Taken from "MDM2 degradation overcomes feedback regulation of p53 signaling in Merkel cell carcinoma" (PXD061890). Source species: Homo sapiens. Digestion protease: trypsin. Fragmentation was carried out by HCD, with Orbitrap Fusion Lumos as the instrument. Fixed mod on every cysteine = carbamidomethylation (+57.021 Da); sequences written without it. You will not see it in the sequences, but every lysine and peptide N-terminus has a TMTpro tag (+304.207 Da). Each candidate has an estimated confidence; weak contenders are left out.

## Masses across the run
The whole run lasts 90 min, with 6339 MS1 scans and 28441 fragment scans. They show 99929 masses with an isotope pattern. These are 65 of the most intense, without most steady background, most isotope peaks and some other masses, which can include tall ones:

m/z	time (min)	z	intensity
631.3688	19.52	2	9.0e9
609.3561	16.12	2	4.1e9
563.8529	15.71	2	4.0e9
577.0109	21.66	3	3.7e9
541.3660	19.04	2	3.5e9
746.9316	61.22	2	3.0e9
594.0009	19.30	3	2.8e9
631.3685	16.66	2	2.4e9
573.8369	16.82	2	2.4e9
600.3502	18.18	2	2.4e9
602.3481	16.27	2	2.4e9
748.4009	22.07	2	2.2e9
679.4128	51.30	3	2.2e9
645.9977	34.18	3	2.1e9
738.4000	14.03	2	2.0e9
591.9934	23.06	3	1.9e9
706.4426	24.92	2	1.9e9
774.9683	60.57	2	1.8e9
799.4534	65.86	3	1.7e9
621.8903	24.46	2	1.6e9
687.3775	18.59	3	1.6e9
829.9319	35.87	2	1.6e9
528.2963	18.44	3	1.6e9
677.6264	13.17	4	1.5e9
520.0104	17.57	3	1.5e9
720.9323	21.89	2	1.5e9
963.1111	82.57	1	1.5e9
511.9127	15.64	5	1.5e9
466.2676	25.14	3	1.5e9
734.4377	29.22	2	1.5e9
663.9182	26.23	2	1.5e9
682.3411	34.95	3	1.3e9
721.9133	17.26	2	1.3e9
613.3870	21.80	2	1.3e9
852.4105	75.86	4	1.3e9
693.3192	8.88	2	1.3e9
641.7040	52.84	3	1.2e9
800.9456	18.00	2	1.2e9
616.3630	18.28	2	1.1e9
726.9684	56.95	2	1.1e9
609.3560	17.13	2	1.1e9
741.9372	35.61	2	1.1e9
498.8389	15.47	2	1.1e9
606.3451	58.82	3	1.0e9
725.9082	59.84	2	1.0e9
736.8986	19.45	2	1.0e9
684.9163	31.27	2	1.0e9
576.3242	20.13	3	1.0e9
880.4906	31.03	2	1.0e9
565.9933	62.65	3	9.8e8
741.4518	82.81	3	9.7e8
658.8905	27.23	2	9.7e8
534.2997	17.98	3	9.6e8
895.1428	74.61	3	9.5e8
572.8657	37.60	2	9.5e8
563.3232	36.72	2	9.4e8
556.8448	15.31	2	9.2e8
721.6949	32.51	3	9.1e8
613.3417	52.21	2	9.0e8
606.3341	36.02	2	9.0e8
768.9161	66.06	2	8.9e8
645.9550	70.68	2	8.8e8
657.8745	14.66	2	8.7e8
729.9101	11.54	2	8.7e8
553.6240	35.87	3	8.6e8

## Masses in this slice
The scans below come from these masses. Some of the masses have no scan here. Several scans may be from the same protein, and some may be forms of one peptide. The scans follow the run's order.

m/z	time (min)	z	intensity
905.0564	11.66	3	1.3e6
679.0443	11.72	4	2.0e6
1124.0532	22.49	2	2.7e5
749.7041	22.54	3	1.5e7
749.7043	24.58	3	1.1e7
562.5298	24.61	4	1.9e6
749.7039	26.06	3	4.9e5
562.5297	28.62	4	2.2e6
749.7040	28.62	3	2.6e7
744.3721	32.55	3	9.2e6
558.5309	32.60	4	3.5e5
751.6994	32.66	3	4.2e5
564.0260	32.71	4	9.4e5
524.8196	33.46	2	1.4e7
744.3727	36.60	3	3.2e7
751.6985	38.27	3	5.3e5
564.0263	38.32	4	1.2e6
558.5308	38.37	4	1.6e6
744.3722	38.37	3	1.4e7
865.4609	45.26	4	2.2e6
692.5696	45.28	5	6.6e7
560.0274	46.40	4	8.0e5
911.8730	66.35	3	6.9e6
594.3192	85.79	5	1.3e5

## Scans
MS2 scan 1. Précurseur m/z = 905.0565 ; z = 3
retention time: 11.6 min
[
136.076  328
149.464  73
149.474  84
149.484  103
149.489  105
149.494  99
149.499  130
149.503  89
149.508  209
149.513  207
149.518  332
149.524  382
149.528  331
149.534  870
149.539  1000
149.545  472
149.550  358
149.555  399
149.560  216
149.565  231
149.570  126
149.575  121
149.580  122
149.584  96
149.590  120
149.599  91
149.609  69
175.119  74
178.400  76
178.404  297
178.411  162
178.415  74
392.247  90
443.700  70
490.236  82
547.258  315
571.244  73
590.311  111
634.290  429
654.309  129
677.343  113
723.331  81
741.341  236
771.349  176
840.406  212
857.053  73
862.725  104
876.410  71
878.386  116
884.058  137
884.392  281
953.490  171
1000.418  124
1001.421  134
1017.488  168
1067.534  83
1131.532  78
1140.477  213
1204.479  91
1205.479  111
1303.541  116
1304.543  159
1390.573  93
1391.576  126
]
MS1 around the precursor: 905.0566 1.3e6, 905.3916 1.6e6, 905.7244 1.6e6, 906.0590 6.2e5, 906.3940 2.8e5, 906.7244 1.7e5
Likeliest peptide: SM[+15.9949]DSYLNQSYGM[+15.9949]DNHSGGGGGSR
Probability correct: 0.99
Protein: DBIRD complex subunit ZNF326 (ZNF326, Q5BKZ1)
Labelled peaks:
  634.29 y8
  136.08 Y immonium
  547.26 y7
  741.34 b4
  1140.48 y13-CH4SO
  840.41 b5-CH4SO
  771.35 y9
  953.49 b6-CH4SO
  1017.49 b6
  1304.54 y14-CH4SO 13C
  1001.42 y11 13C
  654.31 b3
  1391.58 y15-CH4SO 13C
  1000.42 y11
  1303.54 y14-CH4SO
  677.34 b4-CH4SO
  590.31 b3-CH4SO
  1205.48 y13 13C
  1390.57 y15-CH4SO
  1204.48 y13
  392.25 b1
  1067.53 b7-CH4SO
  490.24 y6
  723.33 b4-H2O
  1131.53 b7
  175.12 y1

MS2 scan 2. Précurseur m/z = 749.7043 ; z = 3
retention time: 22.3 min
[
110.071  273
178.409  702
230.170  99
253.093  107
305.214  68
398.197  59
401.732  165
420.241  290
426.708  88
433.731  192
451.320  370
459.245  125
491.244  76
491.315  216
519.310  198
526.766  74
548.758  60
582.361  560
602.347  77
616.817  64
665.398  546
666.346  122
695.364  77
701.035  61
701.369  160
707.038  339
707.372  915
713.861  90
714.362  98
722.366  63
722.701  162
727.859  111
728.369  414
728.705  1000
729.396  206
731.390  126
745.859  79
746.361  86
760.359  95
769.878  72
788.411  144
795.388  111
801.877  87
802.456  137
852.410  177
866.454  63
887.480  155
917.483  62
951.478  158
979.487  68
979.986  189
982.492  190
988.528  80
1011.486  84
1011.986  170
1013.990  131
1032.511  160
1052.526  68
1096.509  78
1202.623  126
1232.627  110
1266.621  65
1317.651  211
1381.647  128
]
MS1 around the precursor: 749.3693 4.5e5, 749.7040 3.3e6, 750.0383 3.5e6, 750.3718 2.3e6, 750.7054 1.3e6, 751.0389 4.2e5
Likeliest peptide: DVM[+15.9949]EGVTVDDHM[+15.9949]MK
Probability correct: 0.98
Protein: DBIRD complex subunit ZNF326 (ZNF326, Q5BKZ1)
Labelled peaks:
  728.71 precursor-CH4SO 3+ 13C
  582.36 y2
  665.40 y3-CH4SO
  728.37 precursor-CH4SO 3+
  451.32 y1
  420.24 b1
  110.07 H immonium
  491.32 a2
  1317.65 b10-CH4SO
  729.40 y3
  519.31 b2
  433.73 y4 2+
  852.41 b5
  401.73 y4-CH4SO 2+
  1032.51 y6-CH4SO
  951.48 b6
  887.48 b6-CH4SO
  788.41 b5-CH4SO
  802.46 y4-CH4SO
  1381.65 b10
  731.39 b4-CH4SO
  1202.62 b9-CH4SO
  459.25 y5-CH4SO 2+
  666.35 b3
  795.39 b4
  1232.63 y8-CH4SO
  988.53 b7-CH4SO
  1096.51 y6
  602.35 b3-CH4SO
  491.24 y5 2+
  1052.53 b7
  305.21 tag ion
  1266.62 b9
  866.45 y4
  917.48 y5-CH4SO
  548.76 y6 2+

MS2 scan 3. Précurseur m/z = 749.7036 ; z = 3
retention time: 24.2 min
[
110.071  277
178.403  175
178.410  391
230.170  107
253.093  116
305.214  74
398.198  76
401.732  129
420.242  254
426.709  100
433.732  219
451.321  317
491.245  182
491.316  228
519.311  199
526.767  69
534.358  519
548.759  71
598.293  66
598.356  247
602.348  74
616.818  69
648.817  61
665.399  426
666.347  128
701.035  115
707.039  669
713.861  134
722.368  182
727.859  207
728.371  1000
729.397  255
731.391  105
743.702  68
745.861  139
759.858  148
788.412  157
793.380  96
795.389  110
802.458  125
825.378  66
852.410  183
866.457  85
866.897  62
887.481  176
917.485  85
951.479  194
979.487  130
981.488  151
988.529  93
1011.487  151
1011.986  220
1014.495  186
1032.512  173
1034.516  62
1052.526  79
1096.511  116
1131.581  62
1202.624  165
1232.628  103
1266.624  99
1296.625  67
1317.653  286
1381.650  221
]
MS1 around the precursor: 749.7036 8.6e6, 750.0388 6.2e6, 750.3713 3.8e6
The same precursor as scan 2, but 2 min later. A modification may sit on another residue here, which would move the fragments between the two sites. Recurring here: that scan's b10, y1, y3, y4, y4 2+, y5 2+, y6 and y6 2+.
Likeliest peptide: DVM[+15.9949]EGVTVDDHMM[+15.9949]K
Probability correct: 0.99
Protein: DBIRD complex subunit ZNF326 (ZNF326, Q5BKZ1)
Labelled peaks:
  728.37 precursor-CH4SO 3+
  534.36 y2-CH4SO
  665.40 y3-CH4SO
  451.32 y1
  1317.65 b10-CH4SO
  110.07 H immonium
  729.40 y3
  420.24 b1
  598.36 y2
  491.32 a2
  1381.65 b10
  433.73 y4 2+
  519.31 b2
  951.48 b6
  852.41 b5
  491.25 y5 2+
  887.48 b6-CH4SO
  1032.51 y6-CH4SO
  1202.62 b9-CH4SO
  788.41 b5-CH4SO
  981.49 y5
  759.86 b11 2+
  401.73 y4-CH4SO 2+
  666.35 b3
  802.46 y4-CH4SO
  1096.51 y6
  795.39 b4
  731.39 b4-CH4SO
  1232.63 y8-CH4SO
  1266.62 b9
  988.53 b7-CH4SO
  866.46 y4
  917.49 y5-CH4SO
  1052.53 b7
  602.35 b3-CH4SO
  305.21 tag ion
  548.76 y6 2+
  616.82 y8-CH4SO 2+
  743.70 precursor-H2O 3+
  1296.63 y8
  598.29 y7 2+
  825.38 b12 2+
  1131.58 y7-CH4SO
  1034.52 b7-H2O
  648.82 y8 2+

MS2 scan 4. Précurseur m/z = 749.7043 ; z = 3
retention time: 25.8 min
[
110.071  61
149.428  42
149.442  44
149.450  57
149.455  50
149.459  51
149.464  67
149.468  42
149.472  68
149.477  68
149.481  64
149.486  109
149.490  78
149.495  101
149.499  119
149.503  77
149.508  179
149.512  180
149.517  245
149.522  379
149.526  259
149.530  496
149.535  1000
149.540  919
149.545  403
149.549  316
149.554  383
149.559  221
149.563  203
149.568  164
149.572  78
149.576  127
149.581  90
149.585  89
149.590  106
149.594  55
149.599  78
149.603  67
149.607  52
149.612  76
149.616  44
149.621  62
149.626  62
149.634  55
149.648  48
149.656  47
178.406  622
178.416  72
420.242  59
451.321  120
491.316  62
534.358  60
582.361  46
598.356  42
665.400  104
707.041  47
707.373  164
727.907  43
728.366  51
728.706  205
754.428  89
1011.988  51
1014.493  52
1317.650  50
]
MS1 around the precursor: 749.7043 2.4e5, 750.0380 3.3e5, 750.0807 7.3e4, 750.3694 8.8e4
Likeliest peptide: DVM[+15.9949]EGVTVDDHM[+15.9949]MK
Probability correct: 0.20
Not ruled out: DVM[+15.9949]EGVTVDDHMM[+15.9949]K [0.20]; DVMEGVTVDDHM[+15.9949]M[+15.9949]K [0.20]
The peaks do not settle the modification site.
Protein: DBIRD complex subunit ZNF326 (ZNF326, Q5BKZ1), if the peptide is right
Labelled peaks under the best match:
  451.32 y1
  665.40 y3-CH4SO
  491.32 a2
  110.07 H immonium
  420.24 b1
  728.37 precursor-CH4SO 3+
  1317.65 b10-CH4SO
  582.36 y2

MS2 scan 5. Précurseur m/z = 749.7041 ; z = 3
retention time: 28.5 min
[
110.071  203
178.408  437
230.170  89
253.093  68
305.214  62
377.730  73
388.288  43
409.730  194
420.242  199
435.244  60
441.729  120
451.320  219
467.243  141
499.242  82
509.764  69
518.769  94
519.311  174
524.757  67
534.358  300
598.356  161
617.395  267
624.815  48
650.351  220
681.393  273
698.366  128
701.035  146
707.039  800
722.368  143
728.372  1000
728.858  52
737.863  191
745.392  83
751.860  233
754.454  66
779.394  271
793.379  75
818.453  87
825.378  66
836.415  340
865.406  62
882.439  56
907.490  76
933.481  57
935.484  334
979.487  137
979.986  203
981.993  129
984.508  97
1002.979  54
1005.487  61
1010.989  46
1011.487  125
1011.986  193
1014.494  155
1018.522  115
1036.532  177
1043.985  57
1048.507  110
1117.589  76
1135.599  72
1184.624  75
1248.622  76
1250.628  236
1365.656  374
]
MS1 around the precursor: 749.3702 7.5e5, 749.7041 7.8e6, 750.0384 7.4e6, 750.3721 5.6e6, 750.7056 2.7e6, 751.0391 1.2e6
Same precursor as scan 2, but 6 min later. A modification may sit on another residue here, which would move the fragments between the two sites. Recurring here: scan 2's b1, b2 and y1.
Likeliest peptide: DVMEGVTVDDHM[+15.9949]M[+15.9949]K
Probability correct: 0.99
Protein: DBIRD complex subunit ZNF326 (ZNF326, Q5BKZ1)
Labelled peaks:
  728.37 y3-NH3
  1365.66 b10
  836.42 b5
  935.48 b6
  534.36 y2-CH4SO
  681.39 y3-CH4SO
  779.39 b4
  1250.63 b9
  751.86 b11 2+
  650.35 b3
  451.32 y1
  110.07 H immonium
  420.24 b1
  409.73 y4-CH4SO 2+
  1036.53 b7
  519.31 b2
  598.36 y2
  467.24 y5-CH4SO 2+
  441.73 y4 2+
  1018.52 b7-H2O
  1048.51 y6-CH4SO
  818.45 y4-CH4SO
  745.39 y3
  499.24 y5 2+
  1117.59 b8-H2O
  907.49 a6
  1248.62 y8-CH4SO
  1135.60 b8
  253.09 internal DH
  825.38 b12 2+
  305.21 tag ion
  933.48 y5-CH4SO

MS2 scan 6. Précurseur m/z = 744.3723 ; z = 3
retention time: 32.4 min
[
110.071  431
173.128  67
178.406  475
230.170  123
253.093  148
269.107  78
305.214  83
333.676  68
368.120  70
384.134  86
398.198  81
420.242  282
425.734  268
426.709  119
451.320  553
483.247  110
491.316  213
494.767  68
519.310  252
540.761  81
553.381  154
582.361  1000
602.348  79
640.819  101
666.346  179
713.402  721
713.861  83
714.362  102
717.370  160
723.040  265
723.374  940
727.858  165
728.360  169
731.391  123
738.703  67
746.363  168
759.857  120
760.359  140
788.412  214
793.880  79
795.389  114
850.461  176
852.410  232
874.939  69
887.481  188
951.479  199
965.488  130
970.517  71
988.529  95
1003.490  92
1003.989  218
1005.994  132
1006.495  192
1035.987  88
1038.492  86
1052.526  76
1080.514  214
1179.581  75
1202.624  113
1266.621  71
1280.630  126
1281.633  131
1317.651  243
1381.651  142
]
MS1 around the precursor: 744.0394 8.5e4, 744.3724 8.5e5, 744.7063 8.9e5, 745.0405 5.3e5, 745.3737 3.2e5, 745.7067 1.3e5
Against scan 3, this peptide measures about 15.99 Da lighter. The peaks in common include that scan's b4, b5, b6, b7, b9, b10, b11 2+ and y1. Shifted by that mass, divided by the ion's charge: that scan's y2 to 582.36, y3 to 713.40, y4 to 850.46, y4 2+ to 425.73, y5 to 965.49.
Likeliest peptide: DVM[+15.9949]EGVTVDDHMMK
Probability correct: 0.99
Protein: DBIRD complex subunit ZNF326 (ZNF326, Q5BKZ1)
Labelled peaks:
  582.36 y2
  713.40 y3
  451.32 y1
  110.07 H immonium
  420.24 b1
  425.73 y4 2+
  723.04 precursor-CH4SO 3+
  519.31 b2
  1317.65 b10-CH4SO
  852.41 b5
  1080.51 y6
  788.41 b5-CH4SO
  491.32 a2
  951.48 b6
  887.48 b6-CH4SO
  666.35 b3
  850.46 y4
  253.09 internal DH
  1381.65 b10
  760.36 b11 2+ 13C
  1281.63 y8 13C
  965.49 y5
  1280.63 y8
  731.39 b4-CH4SO
  759.86 b11 2+
  795.39 b4
  1202.62 b9-CH4SO
  483.25 y5 2+
  640.82 y8 2+
  988.53 b7-CH4SO
  384.13 internal DHM
  305.21 tag ion
  540.76 y6 2+
  602.35 b3-CH4SO
  269.11 internal HM
  1052.53 b7
  1179.58 y7
  1266.62 b9
  368.12 internal DDH
  738.70 precursor-NH3 3+

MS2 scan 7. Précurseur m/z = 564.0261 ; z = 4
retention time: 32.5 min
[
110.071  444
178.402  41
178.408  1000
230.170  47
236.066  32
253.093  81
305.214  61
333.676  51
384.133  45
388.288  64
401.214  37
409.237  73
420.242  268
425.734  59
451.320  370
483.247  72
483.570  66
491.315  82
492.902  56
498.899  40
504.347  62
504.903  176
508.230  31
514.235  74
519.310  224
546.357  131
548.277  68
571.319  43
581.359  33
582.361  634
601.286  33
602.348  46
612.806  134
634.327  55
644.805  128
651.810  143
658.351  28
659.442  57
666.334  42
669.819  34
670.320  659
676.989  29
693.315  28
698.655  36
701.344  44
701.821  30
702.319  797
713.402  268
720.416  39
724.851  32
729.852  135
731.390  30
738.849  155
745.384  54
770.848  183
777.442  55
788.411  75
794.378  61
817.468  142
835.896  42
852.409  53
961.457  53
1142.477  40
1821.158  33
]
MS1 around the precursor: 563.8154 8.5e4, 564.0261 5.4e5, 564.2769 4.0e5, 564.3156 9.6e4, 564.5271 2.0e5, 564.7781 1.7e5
Against scan 2, this peptide measures about 5.98 Da heavier. Shared peaks include that scan's b1, b2, b5, y1 and y2.
Likeliest peptide: DVM[+15.9949]EGVTVDDHMMK, carrying a sodium ion in place of a proton (+21.982 Da) at an undetermined site
Probability correct: 0.90
Protein: DBIRD complex subunit ZNF326 (ZNF326, Q5BKZ1)
Labelled peaks:
  582.36 y2
  110.07 H immonium
  451.32 y1
  713.40 y3
  420.24 b1
  519.31 b2
  770.85 b11 2+
  651.81 y8 2+
  729.85 y10 2+
  491.32 a2
  788.41 b5-CH4SO
  483.25 y5 2+
  305.21 tag ion
  794.38 y11 2+
  425.73 y4 2+
  852.41 b5
  602.35 b3-CH4SO
  384.13 internal DHM
  701.34 y9 2+
  601.29 y7 2+
  731.39 b4-CH4SO

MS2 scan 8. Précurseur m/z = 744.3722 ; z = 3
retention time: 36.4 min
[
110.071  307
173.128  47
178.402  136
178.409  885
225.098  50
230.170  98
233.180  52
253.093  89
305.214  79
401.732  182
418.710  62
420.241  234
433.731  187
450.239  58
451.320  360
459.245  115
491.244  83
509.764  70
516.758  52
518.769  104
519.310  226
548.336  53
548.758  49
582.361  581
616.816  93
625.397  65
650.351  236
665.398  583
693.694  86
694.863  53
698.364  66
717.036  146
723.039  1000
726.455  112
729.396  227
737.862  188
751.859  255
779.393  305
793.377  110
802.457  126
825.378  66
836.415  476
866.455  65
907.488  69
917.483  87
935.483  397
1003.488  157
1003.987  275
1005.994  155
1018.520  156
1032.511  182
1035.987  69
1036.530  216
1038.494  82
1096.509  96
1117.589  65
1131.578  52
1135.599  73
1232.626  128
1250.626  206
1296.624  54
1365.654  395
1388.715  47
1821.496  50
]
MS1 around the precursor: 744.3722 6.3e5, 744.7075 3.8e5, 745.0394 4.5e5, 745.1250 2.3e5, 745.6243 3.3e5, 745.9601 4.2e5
The same precursor as scan 6, but 4 min later. A modification may sit on another residue here, which would move the fragments between the two sites. Shared peaks include that scan's b1, b2, y1 and y2.
Likeliest peptide: DVMEGVTVDDHM[+15.9949]MK
Probability correct: 0.99
Protein: DBIRD complex subunit ZNF326 (ZNF326, Q5BKZ1)
Labelled peaks:
  723.04 precursor-CH4SO 3+
  665.40 y3-CH4SO
  582.36 y2
  836.42 b5
  935.48 b6
  1365.65 b10
  451.32 y1
  110.07 H immonium
  779.39 b4
  751.86 b11 2+
  650.35 b3
  420.24 b1
  729.40 y3
  519.31 b2
  1036.53 b7
  1250.63 b9
  433.73 y4 2+
  1032.51 y6-CH4SO
  401.73 y4-CH4SO 2+
  1018.52 b7-H2O
  1232.63 b9-H2O
  802.46 y4-CH4SO
  459.25 y5-CH4SO 2+
  1096.51 y6
  253.09 internal DH
  917.48 y5-CH4SO
  491.24 y5 2+
  305.21 tag ion
  1135.60 b8
  907.49 a6
  825.38 b12 2+
  866.46 y4
  1117.59 b8-H2O
  1296.62 y8
  516.76 y6-CH4SO 2+
  1131.58 y7-CH4SO
  225.10 internal DH-CO
  548.76 y6 2+
  1388.72 y10-CH4SO

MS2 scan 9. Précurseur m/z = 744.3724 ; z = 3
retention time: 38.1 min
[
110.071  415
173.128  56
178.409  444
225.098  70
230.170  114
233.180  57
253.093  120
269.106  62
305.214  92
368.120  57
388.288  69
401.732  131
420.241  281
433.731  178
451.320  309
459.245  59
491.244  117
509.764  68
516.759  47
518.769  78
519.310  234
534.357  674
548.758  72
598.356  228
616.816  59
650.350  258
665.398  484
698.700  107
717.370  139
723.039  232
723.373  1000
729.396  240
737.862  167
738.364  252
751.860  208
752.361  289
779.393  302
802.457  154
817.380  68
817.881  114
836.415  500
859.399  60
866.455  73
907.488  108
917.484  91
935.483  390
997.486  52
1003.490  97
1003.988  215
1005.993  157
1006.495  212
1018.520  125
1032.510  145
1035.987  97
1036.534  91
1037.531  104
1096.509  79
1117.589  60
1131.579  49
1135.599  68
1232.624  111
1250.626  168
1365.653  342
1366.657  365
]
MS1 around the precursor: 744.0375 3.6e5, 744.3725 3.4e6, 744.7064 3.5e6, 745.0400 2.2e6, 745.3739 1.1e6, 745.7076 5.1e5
The same precursor as scan 6, but 6 min later. A modification may sit on another residue here, which would move the fragments between the two sites. Shared peaks include scan 6's b1, b2 and y1.
Likeliest peptide: DVMEGVTVDDHMM[+15.9949]K
Probability correct: 0.99
Protein: DBIRD complex subunit ZNF326 (ZNF326, Q5BKZ1)
Labelled peaks:
  534.36 y2-CH4SO
  836.42 b5
  665.40 y3-CH4SO
  110.07 H immonium
  935.48 b6
  1366.66 b10 13C
  1365.65 b10
  451.32 y1
  779.39 b4
  752.36 b11 2+ 13C
  420.24 b1
  650.35 b3
  738.36 precursor-H2O 3+
  729.40 y3
  519.31 b2
  723.04 precursor-CH4SO 3+
  598.36 y2
  751.86 b11 2+
  433.73 y4 2+
  1250.63 b9
  802.46 y4-CH4SO
  1032.51 y6-CH4SO
  401.73 y4-CH4SO 2+
  1018.52 b7-H2O
  253.09 internal DH
  491.24 y5 2+
  817.88 b12 2+ 13C
  1232.62 b9-H2O
  907.49 a6
  1037.53 b7 13C
  305.21 tag ion
  917.48 y5-CH4SO
  1036.53 b7
  1096.51 y6
  866.46 y4
  548.76 y6 2+
  225.10 internal DH-CO
  817.38 b12 2+
  1135.60 b8
  269.11 internal HM
  1117.59 b8-H2O
  459.25 y5-CH4SO 2+
  368.12 internal DDH
  1131.58 y7-CH4SO
  516.76 y6-CH4SO 2+

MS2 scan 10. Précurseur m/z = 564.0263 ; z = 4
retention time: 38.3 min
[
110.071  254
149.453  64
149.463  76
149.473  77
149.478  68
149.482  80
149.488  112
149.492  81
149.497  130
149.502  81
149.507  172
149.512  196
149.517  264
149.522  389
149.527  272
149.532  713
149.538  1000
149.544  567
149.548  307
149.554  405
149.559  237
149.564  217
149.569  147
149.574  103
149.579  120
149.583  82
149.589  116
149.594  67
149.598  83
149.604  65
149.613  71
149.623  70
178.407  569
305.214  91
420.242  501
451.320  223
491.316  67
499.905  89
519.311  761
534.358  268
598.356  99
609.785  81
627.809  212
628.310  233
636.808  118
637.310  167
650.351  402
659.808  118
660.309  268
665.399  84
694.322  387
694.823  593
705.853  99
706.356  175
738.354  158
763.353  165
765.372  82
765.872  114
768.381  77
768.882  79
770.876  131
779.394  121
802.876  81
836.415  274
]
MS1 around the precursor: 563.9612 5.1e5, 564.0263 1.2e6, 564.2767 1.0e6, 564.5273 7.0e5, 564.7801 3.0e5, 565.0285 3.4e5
The same precursor as scan 7, but 6 min later. A modification may sit on another residue here, which would move the fragments between the two sites. Shared peaks include that scan's b1, b2 and y1.
Likeliest peptide: DVMEGVTVDDHMM[+15.9949]K, carrying a sodium ion in place of a proton (+21.982 Da) at an undetermined site
Probability correct: 0.85
Protein: DBIRD complex subunit ZNF326 (ZNF326, Q5BKZ1)
Labelled peaks:
  519.31 b2
  420.24 b1
  650.35 b3
  836.42 b5
  534.36 y2-CH4SO
  110.07 H immonium
  628.31 y8-CH4SO 2+ 13C
  451.32 y1
  627.81 y8-CH4SO 2+
  779.39 b4
  659.81 y8 2+
  598.36 y2
  305.21 tag ion
  665.40 y3-CH4SO
  491.32 a2

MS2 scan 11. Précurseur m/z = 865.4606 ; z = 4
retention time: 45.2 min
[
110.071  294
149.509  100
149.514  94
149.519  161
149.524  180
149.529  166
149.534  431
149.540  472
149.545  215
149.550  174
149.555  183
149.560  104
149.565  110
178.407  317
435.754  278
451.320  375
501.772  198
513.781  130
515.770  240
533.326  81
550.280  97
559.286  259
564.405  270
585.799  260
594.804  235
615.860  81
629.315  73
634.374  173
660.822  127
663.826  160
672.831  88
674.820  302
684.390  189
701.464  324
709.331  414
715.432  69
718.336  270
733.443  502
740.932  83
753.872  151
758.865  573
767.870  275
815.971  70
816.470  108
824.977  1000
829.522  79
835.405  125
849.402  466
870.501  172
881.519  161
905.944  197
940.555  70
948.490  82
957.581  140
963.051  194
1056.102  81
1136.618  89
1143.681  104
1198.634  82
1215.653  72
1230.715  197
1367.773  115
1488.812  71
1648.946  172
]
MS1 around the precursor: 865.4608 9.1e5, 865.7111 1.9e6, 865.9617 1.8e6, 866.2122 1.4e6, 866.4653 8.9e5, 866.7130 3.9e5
Likeliest peptide: VETVHCSACSVYIPALHSSVQQHLK
Probability correct: 0.99
Protein: DBIRD complex subunit ZNF326 (ZNF326, Q5BKZ1)
Labelled peaks:
  824.98 y12 2+
  758.87 b11-H2O 2+
  733.44 b4
  849.40 b12 2+
  709.33 b10-H2O 2+
  451.32 y1
  701.46 y3
  674.82 b9 2+
  110.07 H immonium
  435.75 b5 2+
  767.87 b11 2+
  718.34 b10 2+
  564.41 y2
  585.80 b8-H2O 2+
  559.29 b7 2+
  515.77 b6 2+
  594.80 b8 2+
  905.94 b13 2+
  1230.72 y8
  963.05 y14 2+
  684.39 y9 2+
  634.37 b3
  870.50 b5
  1648.95 y12
  881.52 y13 2+
  957.58 y5
  1367.77 y9
  816.47 y12-NH3 2+
  1143.68 y7
  550.28 b7-H2O 2+
  740.93 y10 2+
  1056.10 y16 2+
  533.33 b2
  615.86 y8 2+
  829.52 y4
  940.56 y5-NH3
  815.97 y12-H2O 2+
  715.43 b4-H2O

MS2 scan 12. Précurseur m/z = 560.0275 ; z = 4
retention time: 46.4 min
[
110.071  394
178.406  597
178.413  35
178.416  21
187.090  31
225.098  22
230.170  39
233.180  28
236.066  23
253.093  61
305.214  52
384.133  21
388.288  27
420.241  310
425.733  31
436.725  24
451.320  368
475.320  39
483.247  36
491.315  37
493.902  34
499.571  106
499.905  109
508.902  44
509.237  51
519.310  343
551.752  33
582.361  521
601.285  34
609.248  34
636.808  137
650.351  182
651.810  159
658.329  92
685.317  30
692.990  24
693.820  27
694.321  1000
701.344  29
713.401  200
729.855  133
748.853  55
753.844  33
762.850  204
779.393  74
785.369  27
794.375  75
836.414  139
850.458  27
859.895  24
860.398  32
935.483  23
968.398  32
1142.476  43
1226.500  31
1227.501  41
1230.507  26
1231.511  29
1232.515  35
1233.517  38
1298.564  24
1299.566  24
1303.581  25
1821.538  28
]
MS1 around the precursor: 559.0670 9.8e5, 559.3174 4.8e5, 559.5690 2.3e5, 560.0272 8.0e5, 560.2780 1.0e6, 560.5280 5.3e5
Against scan 7, the neutral mass is about 15.99 Da lighter. Recurring here: scan 7's y3, y4 2+, y5 2+, y7 2+, y8 2+, y9 2+, y10 2+ and y11 2+. Moved by the same mass, divided by the ion's charge: scan 7's b5 to 836.41, b11 2+ to 762.85.
Likeliest peptide: DVMEGVTVDDHMMK with a sodium ion in place of a proton (+21.982 Da) (unlocalised)
Probability correct: 0.90
Protein: DBIRD complex subunit ZNF326 (ZNF326, Q5BKZ1)
Labelled peaks:
  582.36 y2
  110.07 H immonium
  451.32 y1
  519.31 b2
  420.24 b1
  762.85 b11 2+
  713.40 y3
  650.35 b3
  651.81 y8 2+
  836.41 b5
  729.86 y10 2+
  794.38 y11 2+
  779.39 b4
  253.09 internal DH
  305.21 tag ion
  491.32 a2
  483.25 y5 2+
  601.29 y7 2+
  551.75 y6 2+
  753.84 b11-H2O 2+
  860.40 y12 2+ 13C
  425.73 y4 2+
  701.34 y9 2+
  850.46 y4
  785.37 y11-H2O 2+
  859.90 y12 2+
  935.48 b6
  225.10 internal DH-CO
  384.13 internal DHM

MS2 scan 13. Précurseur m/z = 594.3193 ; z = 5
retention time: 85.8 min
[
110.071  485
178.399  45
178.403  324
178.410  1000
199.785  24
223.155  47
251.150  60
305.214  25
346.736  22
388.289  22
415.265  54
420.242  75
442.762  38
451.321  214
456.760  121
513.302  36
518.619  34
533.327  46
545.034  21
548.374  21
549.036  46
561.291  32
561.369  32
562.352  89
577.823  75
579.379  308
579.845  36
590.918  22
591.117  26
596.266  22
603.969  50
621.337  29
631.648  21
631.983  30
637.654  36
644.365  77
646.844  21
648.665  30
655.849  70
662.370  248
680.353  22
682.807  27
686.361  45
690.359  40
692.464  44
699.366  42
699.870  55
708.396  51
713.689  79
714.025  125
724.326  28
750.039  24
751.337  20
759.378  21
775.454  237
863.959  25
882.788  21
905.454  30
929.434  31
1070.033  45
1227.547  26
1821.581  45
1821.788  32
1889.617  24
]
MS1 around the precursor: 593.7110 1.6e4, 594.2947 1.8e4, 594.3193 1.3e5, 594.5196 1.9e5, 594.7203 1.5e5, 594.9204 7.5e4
Likeliest peptide: DIELHLESSSHQETLDHIQK
Probability correct: 0.99
Protein: DBIRD complex subunit ZNF326 (ZNF326, Q5BKZ1)
Labelled peaks:
  110.07 H immonium
  579.38 y2
  662.37 b3
  775.45 b4
  451.32 y1
  714.03 b16 3+ 13C
  456.76 b5 2+
  562.35 y2-NH3
  713.69 b16 3+
  644.37 y8 2+
  420.24 b1
  577.82 b7 2+
  655.85 b9-H2O 2+
  251.15 internal LH
  699.87 b10-H2O 2+ 13C
  415.27 y4 2+
  708.40 y9 2+
  603.97 b13 3+
  223.16 internal LH-CO
  533.33 b2
  1070.03 b16 2+
  692.46 y3
  699.37 b10-H2O 2+
  579.85 y7 2+
  513.30 b6 2+
  637.65 b14 3+
  561.37 y2-H2O
  905.45 b13 2+
  621.34 b8 2+
  591.12 precursor-NH3 5+ 13C
  305.21 tag ion
  863.96 y12 2+
  590.92 precursor-NH3 5+
  346.74 y3 2+
  759.38 b17 3+

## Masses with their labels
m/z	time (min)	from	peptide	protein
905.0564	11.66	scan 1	SM[+15.9949]DSYLNQSYGM[+15.9949]DNHSGGGGGSR	ZNF326
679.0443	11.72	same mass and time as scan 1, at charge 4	SM[+15.9949]DSYLNQSYGM[+15.9949]DNHSGGGGGSR	ZNF326
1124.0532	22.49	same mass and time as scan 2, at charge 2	DVM[+15.9949]EGVTVDDHM[+15.9949]MK	ZNF326
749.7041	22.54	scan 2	DVM[+15.9949]EGVTVDDHM[+15.9949]MK	ZNF326
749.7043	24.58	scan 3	DVM[+15.9949]EGVTVDDHMM[+15.9949]K	ZNF326
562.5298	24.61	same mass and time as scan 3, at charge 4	DVM[+15.9949]EGVTVDDHMM[+15.9949]K	ZNF326
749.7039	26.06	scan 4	DVM[+15.9949]EGVTVDDHM[+15.9949]MK (only a guess)	ZNF326, if the peptide is right
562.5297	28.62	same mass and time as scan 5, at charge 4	DVMEGVTVDDHM[+15.9949]M[+15.9949]K	ZNF326
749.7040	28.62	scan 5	DVMEGVTVDDHM[+15.9949]M[+15.9949]K	ZNF326
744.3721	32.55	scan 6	DVM[+15.9949]EGVTVDDHMMK	ZNF326
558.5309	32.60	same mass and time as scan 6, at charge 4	DVM[+15.9949]EGVTVDDHMMK	ZNF326
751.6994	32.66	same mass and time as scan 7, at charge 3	DVM[+15.9949]EGVTVDDHMMK + a sodium ion in place of a proton (+21.982 Da) (site open)	ZNF326
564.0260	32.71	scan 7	DVM[+15.9949]EGVTVDDHMMK and a sodium ion in place of a proton (+21.982 Da), position not fixed by the fragments	ZNF326
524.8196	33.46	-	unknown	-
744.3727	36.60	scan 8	DVMEGVTVDDHM[+15.9949]MK	ZNF326
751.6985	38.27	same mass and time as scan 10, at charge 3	DVMEGVTVDDHMM[+15.9949]K with a sodium ion in place of a proton (+21.982 Da) (unlocalised)	ZNF326
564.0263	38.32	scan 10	DVMEGVTVDDHMM[+15.9949]K + a sodium ion in place of a proton (+21.982 Da) (site open)	ZNF326
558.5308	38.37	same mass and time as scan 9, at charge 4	DVMEGVTVDDHMM[+15.9949]K	ZNF326
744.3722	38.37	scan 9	DVMEGVTVDDHMM[+15.9949]K	ZNF326
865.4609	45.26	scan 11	VETVHCSACSVYIPALHSSVQQHLK	ZNF326
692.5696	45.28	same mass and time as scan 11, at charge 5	VETVHCSACSVYIPALHSSVQQHLK	ZNF326
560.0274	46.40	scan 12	DVMEGVTVDDHMMK plus a sodium ion in place of a proton (+21.982 Da), site not determined	ZNF326
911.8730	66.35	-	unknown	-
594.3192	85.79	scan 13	DIELHLESSSHQETLDHIQK	ZNF326

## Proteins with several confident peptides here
- Scans 1, 2, 3, 5, 6, 7, 8, 9, 10, 11, 12 and 13: 4 peptides of DBIRD complex subunit ZNF326 (ZNF326, Q5BKZ1). These scans cover residues 48-70, 326-345 and 388-426 of its 582 residues. Scan 4 may belong here too.